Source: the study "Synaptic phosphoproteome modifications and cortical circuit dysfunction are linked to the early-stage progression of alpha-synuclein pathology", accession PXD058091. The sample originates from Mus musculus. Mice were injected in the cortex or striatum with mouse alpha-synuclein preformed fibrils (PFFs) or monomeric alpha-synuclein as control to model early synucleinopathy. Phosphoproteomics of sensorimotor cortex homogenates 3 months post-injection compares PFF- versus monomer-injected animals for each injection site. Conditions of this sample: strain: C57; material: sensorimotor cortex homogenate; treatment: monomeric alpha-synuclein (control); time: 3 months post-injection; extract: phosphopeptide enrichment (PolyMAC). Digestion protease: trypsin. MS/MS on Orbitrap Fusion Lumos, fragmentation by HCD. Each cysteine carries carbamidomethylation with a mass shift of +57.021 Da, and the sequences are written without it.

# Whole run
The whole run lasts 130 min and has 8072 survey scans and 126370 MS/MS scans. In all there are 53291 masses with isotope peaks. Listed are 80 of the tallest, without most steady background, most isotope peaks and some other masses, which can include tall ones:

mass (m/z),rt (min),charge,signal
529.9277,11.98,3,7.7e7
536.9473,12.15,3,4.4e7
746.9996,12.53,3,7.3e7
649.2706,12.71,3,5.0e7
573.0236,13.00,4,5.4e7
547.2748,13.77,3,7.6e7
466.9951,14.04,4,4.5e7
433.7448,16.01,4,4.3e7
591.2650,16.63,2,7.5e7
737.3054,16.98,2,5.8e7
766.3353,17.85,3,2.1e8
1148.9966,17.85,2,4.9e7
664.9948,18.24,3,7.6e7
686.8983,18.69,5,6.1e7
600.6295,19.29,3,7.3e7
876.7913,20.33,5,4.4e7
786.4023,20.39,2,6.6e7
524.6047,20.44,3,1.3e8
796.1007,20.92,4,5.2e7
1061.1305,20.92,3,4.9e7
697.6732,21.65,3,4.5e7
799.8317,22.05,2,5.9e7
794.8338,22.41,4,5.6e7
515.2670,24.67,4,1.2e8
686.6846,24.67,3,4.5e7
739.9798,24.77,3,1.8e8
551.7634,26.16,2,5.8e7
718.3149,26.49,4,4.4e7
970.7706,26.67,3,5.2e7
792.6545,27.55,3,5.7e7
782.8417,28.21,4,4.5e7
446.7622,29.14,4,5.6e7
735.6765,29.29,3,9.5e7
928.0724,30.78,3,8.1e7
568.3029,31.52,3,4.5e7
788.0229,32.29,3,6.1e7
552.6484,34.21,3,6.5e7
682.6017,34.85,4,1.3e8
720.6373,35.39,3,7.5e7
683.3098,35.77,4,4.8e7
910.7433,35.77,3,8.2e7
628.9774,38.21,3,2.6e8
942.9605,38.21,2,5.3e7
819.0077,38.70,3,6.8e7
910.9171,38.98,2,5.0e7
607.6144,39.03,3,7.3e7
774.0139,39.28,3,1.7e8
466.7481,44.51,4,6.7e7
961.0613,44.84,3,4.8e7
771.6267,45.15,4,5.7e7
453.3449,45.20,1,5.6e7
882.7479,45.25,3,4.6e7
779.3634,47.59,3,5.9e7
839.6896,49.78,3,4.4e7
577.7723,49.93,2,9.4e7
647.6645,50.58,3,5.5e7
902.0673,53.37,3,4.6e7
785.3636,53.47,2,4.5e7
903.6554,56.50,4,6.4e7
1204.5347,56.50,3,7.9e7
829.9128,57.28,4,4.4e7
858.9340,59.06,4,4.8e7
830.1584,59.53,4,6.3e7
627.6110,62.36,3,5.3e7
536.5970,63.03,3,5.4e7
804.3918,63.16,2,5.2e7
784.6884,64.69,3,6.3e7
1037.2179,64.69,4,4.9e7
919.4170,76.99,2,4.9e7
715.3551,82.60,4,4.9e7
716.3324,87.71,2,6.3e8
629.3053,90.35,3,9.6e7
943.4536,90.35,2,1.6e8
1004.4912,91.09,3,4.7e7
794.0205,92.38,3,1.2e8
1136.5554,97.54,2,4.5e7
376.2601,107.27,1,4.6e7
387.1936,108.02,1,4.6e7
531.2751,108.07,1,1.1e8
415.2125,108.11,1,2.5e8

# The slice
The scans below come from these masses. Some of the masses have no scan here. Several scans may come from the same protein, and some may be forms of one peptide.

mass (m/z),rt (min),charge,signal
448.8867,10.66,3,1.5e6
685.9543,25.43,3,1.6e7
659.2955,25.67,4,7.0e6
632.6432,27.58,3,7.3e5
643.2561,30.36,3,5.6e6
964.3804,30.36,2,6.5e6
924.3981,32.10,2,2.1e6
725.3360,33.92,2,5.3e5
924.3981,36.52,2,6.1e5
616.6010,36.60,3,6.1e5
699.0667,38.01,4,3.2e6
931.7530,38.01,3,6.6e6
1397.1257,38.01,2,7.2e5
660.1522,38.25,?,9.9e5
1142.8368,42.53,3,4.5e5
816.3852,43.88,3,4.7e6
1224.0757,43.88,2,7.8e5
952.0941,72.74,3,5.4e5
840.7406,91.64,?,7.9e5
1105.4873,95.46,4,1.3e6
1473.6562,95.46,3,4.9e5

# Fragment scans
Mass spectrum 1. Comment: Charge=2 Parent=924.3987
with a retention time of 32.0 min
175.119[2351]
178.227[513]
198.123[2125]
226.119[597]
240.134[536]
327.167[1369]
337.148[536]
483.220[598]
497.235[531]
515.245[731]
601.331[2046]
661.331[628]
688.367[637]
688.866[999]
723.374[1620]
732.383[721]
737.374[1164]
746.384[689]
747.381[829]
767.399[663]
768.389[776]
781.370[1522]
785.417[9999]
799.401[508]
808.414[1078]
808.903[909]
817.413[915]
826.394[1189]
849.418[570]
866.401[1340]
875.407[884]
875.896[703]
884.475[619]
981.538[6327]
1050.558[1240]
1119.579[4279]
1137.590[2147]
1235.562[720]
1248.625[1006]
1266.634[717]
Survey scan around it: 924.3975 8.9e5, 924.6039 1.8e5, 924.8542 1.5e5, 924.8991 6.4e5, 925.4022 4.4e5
Identified fragments:
y1	175.119
y5	601.331
y6	688.367
y7	785.417
y8	884.475
y9	981.538
y11	1235.562
y7-H2O	767.399
y7-NH3	768.389
y10-H3PO4	1050.558
y11-H3PO4	1137.590
y12-H3PO4	1266.634
y14-H3PO4++	781.370
b5-H3PO4	515.245
prec-H3PO4++	875.407
Sequence: TSS[Phospho]KESS[Phospho]PVPSPTLDR - 0.75 / T[Phospho]SSKESS[Phospho]PVPSPTLDR - 0.10 / TS[Phospho]SKESS[Phospho]PVPSPTLDR - 0.10
The site of the modification is ambiguous.
Source protein: Spectrin beta chain, non-erythrocytic 1 (Sptbn1, Q62261)

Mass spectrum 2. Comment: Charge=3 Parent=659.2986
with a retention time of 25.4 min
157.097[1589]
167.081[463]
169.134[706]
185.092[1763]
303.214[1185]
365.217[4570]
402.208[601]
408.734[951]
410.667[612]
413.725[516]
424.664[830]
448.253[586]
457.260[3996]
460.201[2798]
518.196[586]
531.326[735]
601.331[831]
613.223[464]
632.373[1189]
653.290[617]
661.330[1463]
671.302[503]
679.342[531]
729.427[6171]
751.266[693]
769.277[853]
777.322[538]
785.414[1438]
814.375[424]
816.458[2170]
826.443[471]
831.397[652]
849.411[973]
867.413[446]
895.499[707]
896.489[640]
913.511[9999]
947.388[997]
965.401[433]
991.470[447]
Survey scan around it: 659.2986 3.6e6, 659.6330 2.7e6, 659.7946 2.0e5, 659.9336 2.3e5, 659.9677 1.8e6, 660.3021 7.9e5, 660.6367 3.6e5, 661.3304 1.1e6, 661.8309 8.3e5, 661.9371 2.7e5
Identified fragments:
y2	303.214
y4	531.326
y5	632.373
y6	729.427
y6++	365.217
y7	816.458
y7++	408.734
y8	913.511
y8++	457.260
b5	613.223
y8-H2O	895.499
y8-NH3	896.489
y8-H2O++	448.253
b7-H3PO4	769.277
b9-H3PO4	965.401
prec-H2O+++	653.290
int. PS-CO	157.097
int. PS-H2O	167.081
int. PS	185.092
Sequence: T[Phospho]SSKESS[Phospho]PVPSPTLDRK - 0.30 / TS[Phospho]SKESS[Phospho]PVPSPTLDRK - 0.25 / TSS[Phospho]KESS[Phospho]PVPSPTLDRK - 0.15 / T[Phospho]SSKES[Phospho]SPVPSPTLDRK - 0.05
The site of the modification is ambiguous.
Source protein: Spectrin beta chain, non-erythrocytic 1 (Sptbn1, Q62261), if the peptide is right

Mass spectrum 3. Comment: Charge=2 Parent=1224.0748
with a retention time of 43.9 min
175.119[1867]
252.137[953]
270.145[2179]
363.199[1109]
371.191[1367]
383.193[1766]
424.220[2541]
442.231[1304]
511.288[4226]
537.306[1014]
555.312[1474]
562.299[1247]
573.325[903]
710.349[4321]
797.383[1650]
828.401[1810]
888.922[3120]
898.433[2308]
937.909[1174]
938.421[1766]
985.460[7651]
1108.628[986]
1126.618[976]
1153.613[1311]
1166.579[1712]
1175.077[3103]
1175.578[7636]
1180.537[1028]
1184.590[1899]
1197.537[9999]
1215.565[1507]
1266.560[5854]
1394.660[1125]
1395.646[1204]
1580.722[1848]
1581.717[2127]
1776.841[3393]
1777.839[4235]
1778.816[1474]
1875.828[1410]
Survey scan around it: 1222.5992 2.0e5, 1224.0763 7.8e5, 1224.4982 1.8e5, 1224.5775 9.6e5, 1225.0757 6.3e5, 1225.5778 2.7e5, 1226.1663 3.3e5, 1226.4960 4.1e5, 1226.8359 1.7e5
Identified fragments:
y1	175.119
y3	363.199
y6	710.349
y7	797.383
y8	898.433
y9	985.460
y11	1197.537
y17++	937.909
b6	573.325
y12-H3PO4	1266.560
y13-H3PO4	1394.660
y15-H3PO4	1580.722
y17-H3PO4	1776.841
y17-H3PO4++	888.922
b3-H2O	270.145
b6-H2O	555.312
prec-H3PO4++	1175.077
prec-NH3++	1215.565
int. PVGE	383.193
int. PVGEK	511.288
prec-H3PO4++ M+1	1175.578
y15-H3PO4 M+1	1581.717
y17-H3PO4 M+1	1777.839
Sequence: LSSLTAPVGEKS[Phospho]PDSTSPSYSTR - 0.99
Source protein: Trafficking protein particle complex subunit 12 (Trappc12, Q8K2L8)

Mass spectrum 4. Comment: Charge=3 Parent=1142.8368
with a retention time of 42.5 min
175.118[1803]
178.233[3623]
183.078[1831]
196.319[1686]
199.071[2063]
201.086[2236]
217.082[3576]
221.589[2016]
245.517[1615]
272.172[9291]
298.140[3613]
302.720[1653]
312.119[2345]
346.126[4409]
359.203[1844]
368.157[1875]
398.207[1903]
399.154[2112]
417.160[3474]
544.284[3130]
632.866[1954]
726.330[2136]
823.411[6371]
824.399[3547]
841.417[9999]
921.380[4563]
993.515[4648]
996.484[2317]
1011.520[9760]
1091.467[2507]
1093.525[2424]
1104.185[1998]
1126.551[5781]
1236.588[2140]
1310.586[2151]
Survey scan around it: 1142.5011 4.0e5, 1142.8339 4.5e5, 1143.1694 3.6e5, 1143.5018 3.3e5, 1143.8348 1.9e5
Identified fragments:
y1	175.118
y2	272.172
y3	359.203
y5	544.284
y8	841.417
y10	1011.520
y11	1126.551
y8-H2O	823.411
y8-NH3	824.399
y10-H2O	993.515
y12-H2O	1236.588
b3-H3PO4	298.140
int. EA-H2O	183.078
int. ES-H2O	199.071
int. EA	201.086
int. ES	217.082
int. EAES	417.160
Sequence: VS[Phospho]EEAESQQWDTSKGDQVSQN[Deamidated]GLPAEQGSPR isolated at M+1 - 0.80 / VSEEAESQQWDTSKGDQVS[Phospho]QNGLPAEQGSPR isolated at M+2 - 0.05
Source protein: Spectrin beta chain, non-erythrocytic 1 (Sptbn1, Q62261)

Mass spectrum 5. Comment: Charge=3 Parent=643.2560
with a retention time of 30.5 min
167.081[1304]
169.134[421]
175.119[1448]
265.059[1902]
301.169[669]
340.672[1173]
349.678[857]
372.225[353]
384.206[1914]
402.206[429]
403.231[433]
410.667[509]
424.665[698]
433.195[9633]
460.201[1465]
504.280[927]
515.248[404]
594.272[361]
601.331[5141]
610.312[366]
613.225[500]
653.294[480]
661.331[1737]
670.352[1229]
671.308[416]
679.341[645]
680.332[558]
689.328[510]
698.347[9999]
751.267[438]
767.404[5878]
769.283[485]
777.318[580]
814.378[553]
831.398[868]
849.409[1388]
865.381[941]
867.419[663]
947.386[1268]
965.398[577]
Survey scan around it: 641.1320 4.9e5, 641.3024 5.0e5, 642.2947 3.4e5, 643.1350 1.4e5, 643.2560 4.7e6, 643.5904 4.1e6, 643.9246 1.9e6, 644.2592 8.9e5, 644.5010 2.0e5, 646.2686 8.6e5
Identified fragments:
y1	175.119
y3	403.231
y4	504.280
y5	601.331
y5++	301.169
y7	865.381
y7++	433.195
b5	613.225
y6-H3PO4	670.352
y7-H3PO4	767.404
y7-H3PO4++	384.206
b5-H3PO4	515.248
b7-H3PO4	769.283
b9-H3PO4	965.398
int. S[Phospho]P	265.059
Sequence: TS[Phospho]SKESS[Phospho]PVPS[Phospho]PTLDR - 0.30 / T[Phospho]SSKESS[Phospho]PVPS[Phospho]PTLDR - 0.30 / TSS[Phospho]KESS[Phospho]PVPS[Phospho]PTLDR - 0.20 / T[Phospho]SSKES[Phospho]SPVPS[Phospho]PTLDR - 0.05
The site of the modification is ambiguous.
Source protein: Spectrin beta chain, non-erythrocytic 1 (Sptbn1, Q62261)

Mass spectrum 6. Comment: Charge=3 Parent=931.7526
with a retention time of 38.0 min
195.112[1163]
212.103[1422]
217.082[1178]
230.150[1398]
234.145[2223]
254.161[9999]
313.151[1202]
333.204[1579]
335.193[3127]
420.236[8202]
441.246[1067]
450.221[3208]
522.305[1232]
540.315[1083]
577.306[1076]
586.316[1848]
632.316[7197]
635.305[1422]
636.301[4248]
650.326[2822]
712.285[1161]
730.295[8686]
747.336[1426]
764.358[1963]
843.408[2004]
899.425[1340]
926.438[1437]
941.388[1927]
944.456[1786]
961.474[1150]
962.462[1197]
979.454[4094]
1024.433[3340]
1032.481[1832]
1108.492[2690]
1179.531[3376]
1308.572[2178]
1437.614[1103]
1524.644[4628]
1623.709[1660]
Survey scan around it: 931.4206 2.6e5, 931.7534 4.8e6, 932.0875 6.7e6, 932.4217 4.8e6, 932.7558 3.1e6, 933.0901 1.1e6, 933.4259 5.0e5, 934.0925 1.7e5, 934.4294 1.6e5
Identified fragments:
y2	234.145
y3	335.193
y4	450.221
y5	636.301
y6	764.358
y8	979.454
y9	1108.492
y10	1179.531
y11	1308.572
y12	1437.614
y13	1524.644
y14	1623.709
y18++	1032.481
b2	254.161
b6	730.295
b8	941.388
b11++	635.305
y6-NH3	747.336
b3-H2O	333.204
b4-H3PO4	420.236
b6-H3PO4	632.316
b6-H2O	712.285
b8-H3PO4	843.408
b9-H3PO4	944.456
b9-H2O	1024.433
b11-H3PO4++	586.316
int. PP	195.112
int. PN	212.103
int. SE	217.082
int. TK	230.150
int. PNT	313.151
int. PNTK	441.246
int. PNTKV	540.315
Sequence: RPPS[Phospho]PDPNTKVSEEAESQQWDTSK - 0.99
Source protein: Spectrin beta chain, non-erythrocytic 1 (Sptbn1, Q62261)

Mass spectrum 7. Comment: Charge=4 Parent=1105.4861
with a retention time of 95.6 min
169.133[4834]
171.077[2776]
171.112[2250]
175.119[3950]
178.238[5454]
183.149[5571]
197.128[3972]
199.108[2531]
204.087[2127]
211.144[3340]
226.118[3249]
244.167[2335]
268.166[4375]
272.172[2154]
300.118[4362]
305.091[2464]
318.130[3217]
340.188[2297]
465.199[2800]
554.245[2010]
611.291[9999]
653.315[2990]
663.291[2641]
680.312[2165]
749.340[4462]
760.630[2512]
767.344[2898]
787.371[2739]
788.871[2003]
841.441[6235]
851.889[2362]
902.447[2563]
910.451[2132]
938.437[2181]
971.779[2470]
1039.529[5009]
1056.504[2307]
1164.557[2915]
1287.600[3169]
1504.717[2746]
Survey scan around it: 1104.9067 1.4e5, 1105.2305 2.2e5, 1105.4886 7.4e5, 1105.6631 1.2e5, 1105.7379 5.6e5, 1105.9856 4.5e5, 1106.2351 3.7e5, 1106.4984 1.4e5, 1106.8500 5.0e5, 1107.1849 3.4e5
Identified fragments:
y1	175.119
y5	611.291
b3	318.130
b4	465.199
b11	1164.557
y6-H3PO4	680.312
y7-H3PO4	767.344
b2-H2O	171.077
b3-H2O	300.118
int. GPL	268.166
int. CGS	305.091
int. PLE	340.188
Sequence: TSEFPTPLFSGPLEPVACGSVISEGS[Phospho]PLTEQEESS[Phospho]PSHDR isolated at M+1 - 0.25 / TSEFPTPLFSGPLEPVACGS[Phospho]VISEGSPLTEQEESS[Phospho]PSHDR isolated at M+1 - 0.15 / TSEFPTPLFSGPLEPVACGSVIS[Phospho]EGSPLTEQEESS[Phospho]PSHDR isolated at M+1 - 0.15
The site of the modification is ambiguous.
Source protein: SRSF protein kinase 2 (Srpk2, O54781), if the peptide is right

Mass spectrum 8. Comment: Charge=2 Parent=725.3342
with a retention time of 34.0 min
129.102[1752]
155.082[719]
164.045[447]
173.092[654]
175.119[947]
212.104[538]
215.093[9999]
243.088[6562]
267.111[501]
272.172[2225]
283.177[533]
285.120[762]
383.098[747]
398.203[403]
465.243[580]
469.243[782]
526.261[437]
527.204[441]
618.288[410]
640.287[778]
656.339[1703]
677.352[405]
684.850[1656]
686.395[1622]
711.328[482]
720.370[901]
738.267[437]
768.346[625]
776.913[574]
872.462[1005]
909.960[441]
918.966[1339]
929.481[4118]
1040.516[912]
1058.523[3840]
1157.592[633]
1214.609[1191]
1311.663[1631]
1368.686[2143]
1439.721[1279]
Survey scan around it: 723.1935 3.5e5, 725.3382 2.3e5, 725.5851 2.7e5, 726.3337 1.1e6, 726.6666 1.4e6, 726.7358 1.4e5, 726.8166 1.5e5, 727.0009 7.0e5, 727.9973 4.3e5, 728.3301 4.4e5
Identified fragments: nothing assigned
Sequence: not identified

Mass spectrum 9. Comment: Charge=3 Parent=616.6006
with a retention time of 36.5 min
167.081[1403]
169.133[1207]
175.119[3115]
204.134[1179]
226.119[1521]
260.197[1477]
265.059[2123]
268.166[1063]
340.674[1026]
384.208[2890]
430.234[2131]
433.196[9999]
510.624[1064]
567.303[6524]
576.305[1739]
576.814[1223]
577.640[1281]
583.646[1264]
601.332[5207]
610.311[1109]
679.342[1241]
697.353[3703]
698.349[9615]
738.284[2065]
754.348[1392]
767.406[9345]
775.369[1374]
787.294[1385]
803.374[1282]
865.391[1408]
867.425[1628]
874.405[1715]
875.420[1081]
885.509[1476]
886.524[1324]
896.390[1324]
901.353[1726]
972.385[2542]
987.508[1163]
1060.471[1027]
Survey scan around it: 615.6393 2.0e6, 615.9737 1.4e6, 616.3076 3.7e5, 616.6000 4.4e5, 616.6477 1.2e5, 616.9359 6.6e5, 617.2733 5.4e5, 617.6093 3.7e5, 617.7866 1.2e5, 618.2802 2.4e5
Identified fragments:
y1	175.119
y5	601.332
y7	865.391
y7++	433.196
b7	787.294
y7-H3PO4	767.406
y7-H3PO4++	384.208
Sequence: TSSKESS[Phospho]PVPS[Phospho]PTLDR - 0.30 / TS[Phospho]SKESSPVPS[Phospho]PTLDR - 0.20 / TSS[Phospho]KESSPVPS[Phospho]PTLDR - 0.15 / T[Phospho]SSKESSPVPS[Phospho]PTLDR - 0.10
The site of the modification is ambiguous.
Source protein: Spectrin beta chain, non-erythrocytic 1 (Sptbn1, Q62261), if the peptide is right

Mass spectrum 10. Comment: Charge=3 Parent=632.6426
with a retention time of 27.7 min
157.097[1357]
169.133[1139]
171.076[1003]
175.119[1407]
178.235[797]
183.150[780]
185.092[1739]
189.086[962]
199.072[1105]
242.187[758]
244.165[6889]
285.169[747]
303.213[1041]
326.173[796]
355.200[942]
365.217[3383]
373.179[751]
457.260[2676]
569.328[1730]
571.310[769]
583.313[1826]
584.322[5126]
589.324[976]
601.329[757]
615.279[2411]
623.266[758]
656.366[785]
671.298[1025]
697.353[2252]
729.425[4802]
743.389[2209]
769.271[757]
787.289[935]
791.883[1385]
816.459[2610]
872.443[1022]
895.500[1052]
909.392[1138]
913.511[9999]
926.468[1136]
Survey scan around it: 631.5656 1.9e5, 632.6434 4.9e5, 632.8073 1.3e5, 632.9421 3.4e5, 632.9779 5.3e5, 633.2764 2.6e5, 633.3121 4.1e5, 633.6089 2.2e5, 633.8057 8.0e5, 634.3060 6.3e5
Identified fragments:
y2	303.213
y6	729.425
y6++	365.217
y7	816.459
y8	913.511
y8++	457.260
b2	189.086
b7	787.289
y8-H2O	895.500
b2-H2O	171.076
b7-H2O	769.271
Sequence: TSSKESS[Phospho]PVPSPTLDRK - 0.40 / TSS[Phospho]KESSPVPSPTLDRK - 0.25 / TS[Phospho]SKESSPVPSPTLDRK - 0.10 / TSSKES[Phospho]SPVPSPTLDRK - 0.10
The site of the modification is ambiguous.
Source protein: Spectrin beta chain, non-erythrocytic 1 (Sptbn1, Q62261)

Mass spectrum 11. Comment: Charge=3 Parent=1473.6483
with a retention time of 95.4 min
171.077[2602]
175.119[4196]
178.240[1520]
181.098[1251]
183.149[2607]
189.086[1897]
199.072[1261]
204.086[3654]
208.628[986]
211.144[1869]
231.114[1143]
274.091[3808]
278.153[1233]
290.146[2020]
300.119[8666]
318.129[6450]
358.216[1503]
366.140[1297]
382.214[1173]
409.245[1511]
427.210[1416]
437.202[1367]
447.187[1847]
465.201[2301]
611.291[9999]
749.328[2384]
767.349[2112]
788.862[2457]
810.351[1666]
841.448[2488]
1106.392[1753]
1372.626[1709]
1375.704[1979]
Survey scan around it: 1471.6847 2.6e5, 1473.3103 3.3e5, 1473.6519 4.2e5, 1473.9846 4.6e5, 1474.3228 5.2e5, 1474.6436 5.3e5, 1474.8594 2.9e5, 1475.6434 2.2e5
Identified fragments:
y1	175.119
y2	290.146
y3	427.210
y5	611.291
b2	189.086
b3	318.129
b4	465.201
y7-H3PO4	767.349
y9-NH3	1106.392
b2-H2O	171.077
b3-H2O	300.119
b4-H2O	447.187
a4	437.202
int. PL-CO	183.149
int. PL	211.144
int. PTPL	409.245
Sequence: TSEFPTPLFSGPLEPVACGSVISEGS[Phospho]PLTEQEESS[Phospho]PSHDR isolated at M+1 - 0.15 / TSEFPT[Phospho]PLFSGPLEPVACGSVISEGSPLTEQEESS[Phospho]PSHDR isolated at M+1 - 0.15 / TSEFPTPLFS[Phospho]GPLEPVACGSVISEGSPLTEQEESS[Phospho]PSHDR isolated at M+1 - 0.10
The site of the modification is ambiguous.
Source protein: SRSF protein kinase 2 (Srpk2, O54781), if the peptide is right

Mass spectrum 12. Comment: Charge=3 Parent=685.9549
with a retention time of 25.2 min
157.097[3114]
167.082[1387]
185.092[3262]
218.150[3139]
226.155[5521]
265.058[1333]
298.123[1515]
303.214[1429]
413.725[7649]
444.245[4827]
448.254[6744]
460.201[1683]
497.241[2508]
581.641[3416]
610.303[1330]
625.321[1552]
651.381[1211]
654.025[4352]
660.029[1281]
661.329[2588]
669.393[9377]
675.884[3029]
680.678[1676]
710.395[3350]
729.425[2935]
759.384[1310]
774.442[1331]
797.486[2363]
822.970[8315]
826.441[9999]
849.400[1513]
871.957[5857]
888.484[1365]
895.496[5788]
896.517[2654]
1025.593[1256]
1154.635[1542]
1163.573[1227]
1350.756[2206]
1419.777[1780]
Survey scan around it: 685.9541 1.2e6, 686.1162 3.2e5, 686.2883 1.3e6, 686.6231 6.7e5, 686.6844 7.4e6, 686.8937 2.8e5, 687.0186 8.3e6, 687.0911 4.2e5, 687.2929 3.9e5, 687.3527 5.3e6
Identified fragments:
y2	303.214
y6	729.425
y8++	497.241
y8-H3PO4	895.496
y8-H3PO4++	448.254
Sequence: T[Phospho]SSKESS[Phospho]PVPS[Phospho]PTLDRK - 0.10 / TS[Phospho]SKESS[Phospho]PVPS[Phospho]PTLDRK - 0.10 / TSSKES[Phospho]S[Phospho]PVPS[Phospho]PTLDRK - 0.10 / TSS[Phospho]KESS[Phospho]PVPS[Phospho]PTLDRK - 0.05
The site of the modification is ambiguous.
Source protein: Spectrin beta chain, non-erythrocytic 1 (Sptbn1, Q62261), if the peptide is right

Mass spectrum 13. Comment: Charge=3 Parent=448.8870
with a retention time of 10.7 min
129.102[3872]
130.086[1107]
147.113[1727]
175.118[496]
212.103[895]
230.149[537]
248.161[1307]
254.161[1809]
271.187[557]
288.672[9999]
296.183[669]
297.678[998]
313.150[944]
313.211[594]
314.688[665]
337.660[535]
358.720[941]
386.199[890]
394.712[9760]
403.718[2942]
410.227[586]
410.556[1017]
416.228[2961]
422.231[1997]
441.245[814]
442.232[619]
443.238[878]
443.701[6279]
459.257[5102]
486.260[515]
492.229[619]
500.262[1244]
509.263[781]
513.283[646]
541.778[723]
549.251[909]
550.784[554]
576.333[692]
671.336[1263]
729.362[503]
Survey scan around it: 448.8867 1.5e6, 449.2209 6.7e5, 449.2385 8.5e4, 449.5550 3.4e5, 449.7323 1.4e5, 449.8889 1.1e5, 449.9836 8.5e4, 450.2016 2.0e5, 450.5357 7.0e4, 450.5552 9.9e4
Identified fragments:
y1	147.113
y2	248.161
y4	459.257
y6	671.336
b2	313.211
b4++	254.161
b5++	337.660
b7++	443.701
b8++	492.229
b9++	549.251
y1-H2O	129.102
y1-NH3	130.086
y2-H2O	230.149
y4-H2O	441.245
y4-NH3	442.232
b2-NH3	296.183
b5-H3PO4	576.333
b5-H3PO4++	288.672
b7-H3PO4++	394.712
b8-H3PO4++	443.238
b9-H3PO4++	500.262
b10-H3PO4++	550.784
prec-H3PO4+++	416.228
int. PN	212.103
int. PNT	313.150
Sequence: RRPPS[Phospho]PDPNTK - 0.99
Source protein: Spectrin beta chain, non-erythrocytic 1 (Sptbn1, Q62261)

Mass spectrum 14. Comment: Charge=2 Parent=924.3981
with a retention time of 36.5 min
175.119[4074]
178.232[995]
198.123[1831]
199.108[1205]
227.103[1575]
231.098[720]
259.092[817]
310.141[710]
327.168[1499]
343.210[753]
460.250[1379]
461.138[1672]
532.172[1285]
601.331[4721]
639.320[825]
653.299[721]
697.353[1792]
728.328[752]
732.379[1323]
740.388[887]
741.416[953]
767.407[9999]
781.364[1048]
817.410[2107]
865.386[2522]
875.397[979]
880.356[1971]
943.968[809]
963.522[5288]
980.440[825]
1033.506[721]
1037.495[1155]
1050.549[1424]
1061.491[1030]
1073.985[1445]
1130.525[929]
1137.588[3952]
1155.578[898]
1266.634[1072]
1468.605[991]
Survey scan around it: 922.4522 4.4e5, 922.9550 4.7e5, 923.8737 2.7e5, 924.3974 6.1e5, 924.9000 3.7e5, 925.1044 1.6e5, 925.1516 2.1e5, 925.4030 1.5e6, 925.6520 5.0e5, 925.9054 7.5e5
Identified fragments:
y1	175.119
y5	601.331
y7	865.386
y9	1061.491
y7-H3PO4	767.407
y9-H3PO4	963.522
y10-H3PO4	1050.549
y10-H2O	1130.525
y11-H3PO4	1137.588
y12-H3PO4	1266.634
y14-H3PO4++	781.364
prec-H3PO4++	875.397
int. PT	199.108
Sequence: TSS[Phospho]KESSPVPS[Phospho]PTLDR - 0.80 / TS[Phospho]SKESSPVPS[Phospho]PTLDR - 0.10 / T[Phospho]SSKESSPVPS[Phospho]PTLDR - 0.10
The site of the modification is ambiguous.
Source protein: Spectrin beta chain, non-erythrocytic 1 (Sptbn1, Q62261)

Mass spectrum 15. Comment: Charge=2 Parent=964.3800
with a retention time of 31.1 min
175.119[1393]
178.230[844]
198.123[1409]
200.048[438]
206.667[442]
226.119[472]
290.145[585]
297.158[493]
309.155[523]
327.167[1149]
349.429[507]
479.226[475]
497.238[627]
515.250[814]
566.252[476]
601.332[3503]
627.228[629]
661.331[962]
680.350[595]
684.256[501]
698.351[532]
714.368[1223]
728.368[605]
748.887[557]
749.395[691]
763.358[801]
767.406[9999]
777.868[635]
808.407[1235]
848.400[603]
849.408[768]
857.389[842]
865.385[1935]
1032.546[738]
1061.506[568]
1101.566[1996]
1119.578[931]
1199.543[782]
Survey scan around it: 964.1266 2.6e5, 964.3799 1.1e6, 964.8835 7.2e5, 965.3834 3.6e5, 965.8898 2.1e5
Identified fragments:
y1	175.119
y2	290.145
y5	601.332
y7	865.385
y9	1061.506
y7-H3PO4	767.406
b5-H2O	515.250
Sequence: TSSKES[Phospho]S[Phospho]PVPS[Phospho]PTLDR - 0.15 / TS[Phospho]SKESS[Phospho]PVPS[Phospho]PTLDR - 0.15 / TSS[Phospho]KESS[Phospho]PVPS[Phospho]PTLDR - 0.15 / T[Phospho]SSKESS[Phospho]PVPS[Phospho]PTLDR - 0.10
The site of the modification is ambiguous.
Source protein: Spectrin beta chain, non-erythrocytic 1 (Sptbn1, Q62261), if the peptide is right

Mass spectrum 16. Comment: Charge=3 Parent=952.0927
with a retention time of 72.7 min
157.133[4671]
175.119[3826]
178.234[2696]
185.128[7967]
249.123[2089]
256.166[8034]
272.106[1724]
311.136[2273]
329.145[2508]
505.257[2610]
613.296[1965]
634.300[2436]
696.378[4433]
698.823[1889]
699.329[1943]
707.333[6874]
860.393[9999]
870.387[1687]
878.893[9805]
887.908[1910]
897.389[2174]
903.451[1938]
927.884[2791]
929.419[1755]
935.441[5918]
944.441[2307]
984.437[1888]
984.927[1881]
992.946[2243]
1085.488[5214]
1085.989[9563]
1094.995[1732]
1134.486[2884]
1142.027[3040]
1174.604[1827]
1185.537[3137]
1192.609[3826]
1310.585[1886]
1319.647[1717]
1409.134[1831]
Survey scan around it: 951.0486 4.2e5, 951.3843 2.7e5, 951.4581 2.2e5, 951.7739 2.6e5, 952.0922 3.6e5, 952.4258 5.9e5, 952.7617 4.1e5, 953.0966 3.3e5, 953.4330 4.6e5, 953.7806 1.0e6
Identified fragments:
y1	175.119
y4	505.257
y5	634.300
y7	860.393
y15++	927.884
y16++	984.437
y19++	1134.486
b2	185.128
b3	256.166
y8-H3PO4	929.419
y12-H3PO4++	707.333
y15-H3PO4++	878.893
y16-H3PO4++	935.441
y17-H3PO4++	992.946
y19-H3PO4++	1085.488
y20-H3PO4++	1142.027
y21-H3PO4++	1185.537
b9-NH3	870.387
a2	157.133
int. PMDQRA	699.329
y19-H3PO4++ M+1	1085.989
Sequence: AIAMSLGQDIPMDQRAES[Phospho]PEEVACR - 0.99
Source protein: E3 ubiquitin-protein ligase HUWE1 (Huwe1, Q7TMY8)

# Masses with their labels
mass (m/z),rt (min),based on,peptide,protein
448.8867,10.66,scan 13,RRPPS[Phospho]PDPNTK,Sptbn1
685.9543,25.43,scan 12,T[Phospho]SSKESS[Phospho]PVPS[Phospho]PTLDRK (only a guess),"Sptbn1, if the peptide is right"
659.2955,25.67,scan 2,T[Phospho]SSKESS[Phospho]PVPSPTLDRK (only a guess),"Sptbn1, if the peptide is right"
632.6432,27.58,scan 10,TSSKESS[Phospho]PVPSPTLDRK (site uncertain),Sptbn1
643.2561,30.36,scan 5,TS[Phospho]SKESS[Phospho]PVPS[Phospho]PTLDR (site uncertain),Sptbn1
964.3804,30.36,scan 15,TSSKES[Phospho]S[Phospho]PVPS[Phospho]PTLDR (only a guess),"Sptbn1, if the peptide is right"
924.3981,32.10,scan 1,TSS[Phospho]KESS[Phospho]PVPSPTLDR (site uncertain),Sptbn1
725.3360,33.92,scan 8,unknown,-
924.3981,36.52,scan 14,TSS[Phospho]KESSPVPS[Phospho]PTLDR (site uncertain),Sptbn1
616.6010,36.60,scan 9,TSSKESS[Phospho]PVPS[Phospho]PTLDR (only a guess),"Sptbn1, if the peptide is right"
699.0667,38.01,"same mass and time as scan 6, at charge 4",RPPS[Phospho]PDPNTKVSEEAESQQWDTSK,Sptbn1
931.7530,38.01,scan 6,RPPS[Phospho]PDPNTKVSEEAESQQWDTSK,Sptbn1
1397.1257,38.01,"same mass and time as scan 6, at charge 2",RPPS[Phospho]PDPNTKVSEEAESQQWDTSK,Sptbn1
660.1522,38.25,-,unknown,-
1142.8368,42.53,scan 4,VS[Phospho]EEAESQQWDTSKGDQVSQN[Deamidated]GLPAEQGSPR isolated at M+1 (modification uncertain),Sptbn1
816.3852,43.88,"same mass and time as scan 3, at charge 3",LSSLTAPVGEKS[Phospho]PDSTSPSYSTR,Trappc12
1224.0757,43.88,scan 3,LSSLTAPVGEKS[Phospho]PDSTSPSYSTR,Trappc12
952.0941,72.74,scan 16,AIAMSLGQDIPMDQRAES[Phospho]PEEVACR,Huwe1
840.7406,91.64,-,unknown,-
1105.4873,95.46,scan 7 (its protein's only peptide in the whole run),TSEFPTPLFSGPLEPVACGSVISEGS[Phospho]PLTEQEESS[Phospho]PSHDR isolated at M+1 (only a guess),"Srpk2, if the peptide is right (rests on one peptide)"
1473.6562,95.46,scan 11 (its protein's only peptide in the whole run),TSEFPTPLFSGPLEPVACGSVISEGS[Phospho]PLTEQEESS[Phospho]PSHDR isolated at M+1 (only a guess),"Srpk2, if the peptide is right (rests on one peptide)"

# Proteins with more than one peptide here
- Scans 1, 4, 5, 6, 10, 13 and 14: 5 peptides of Spectrin beta chain, non-erythrocytic 1 (Sptbn1, Q62261). These scans cover residues 2098-2139 and 2158-2174 of its 2363 residues. Scans 2, 9, 12 and 15 may belong here too.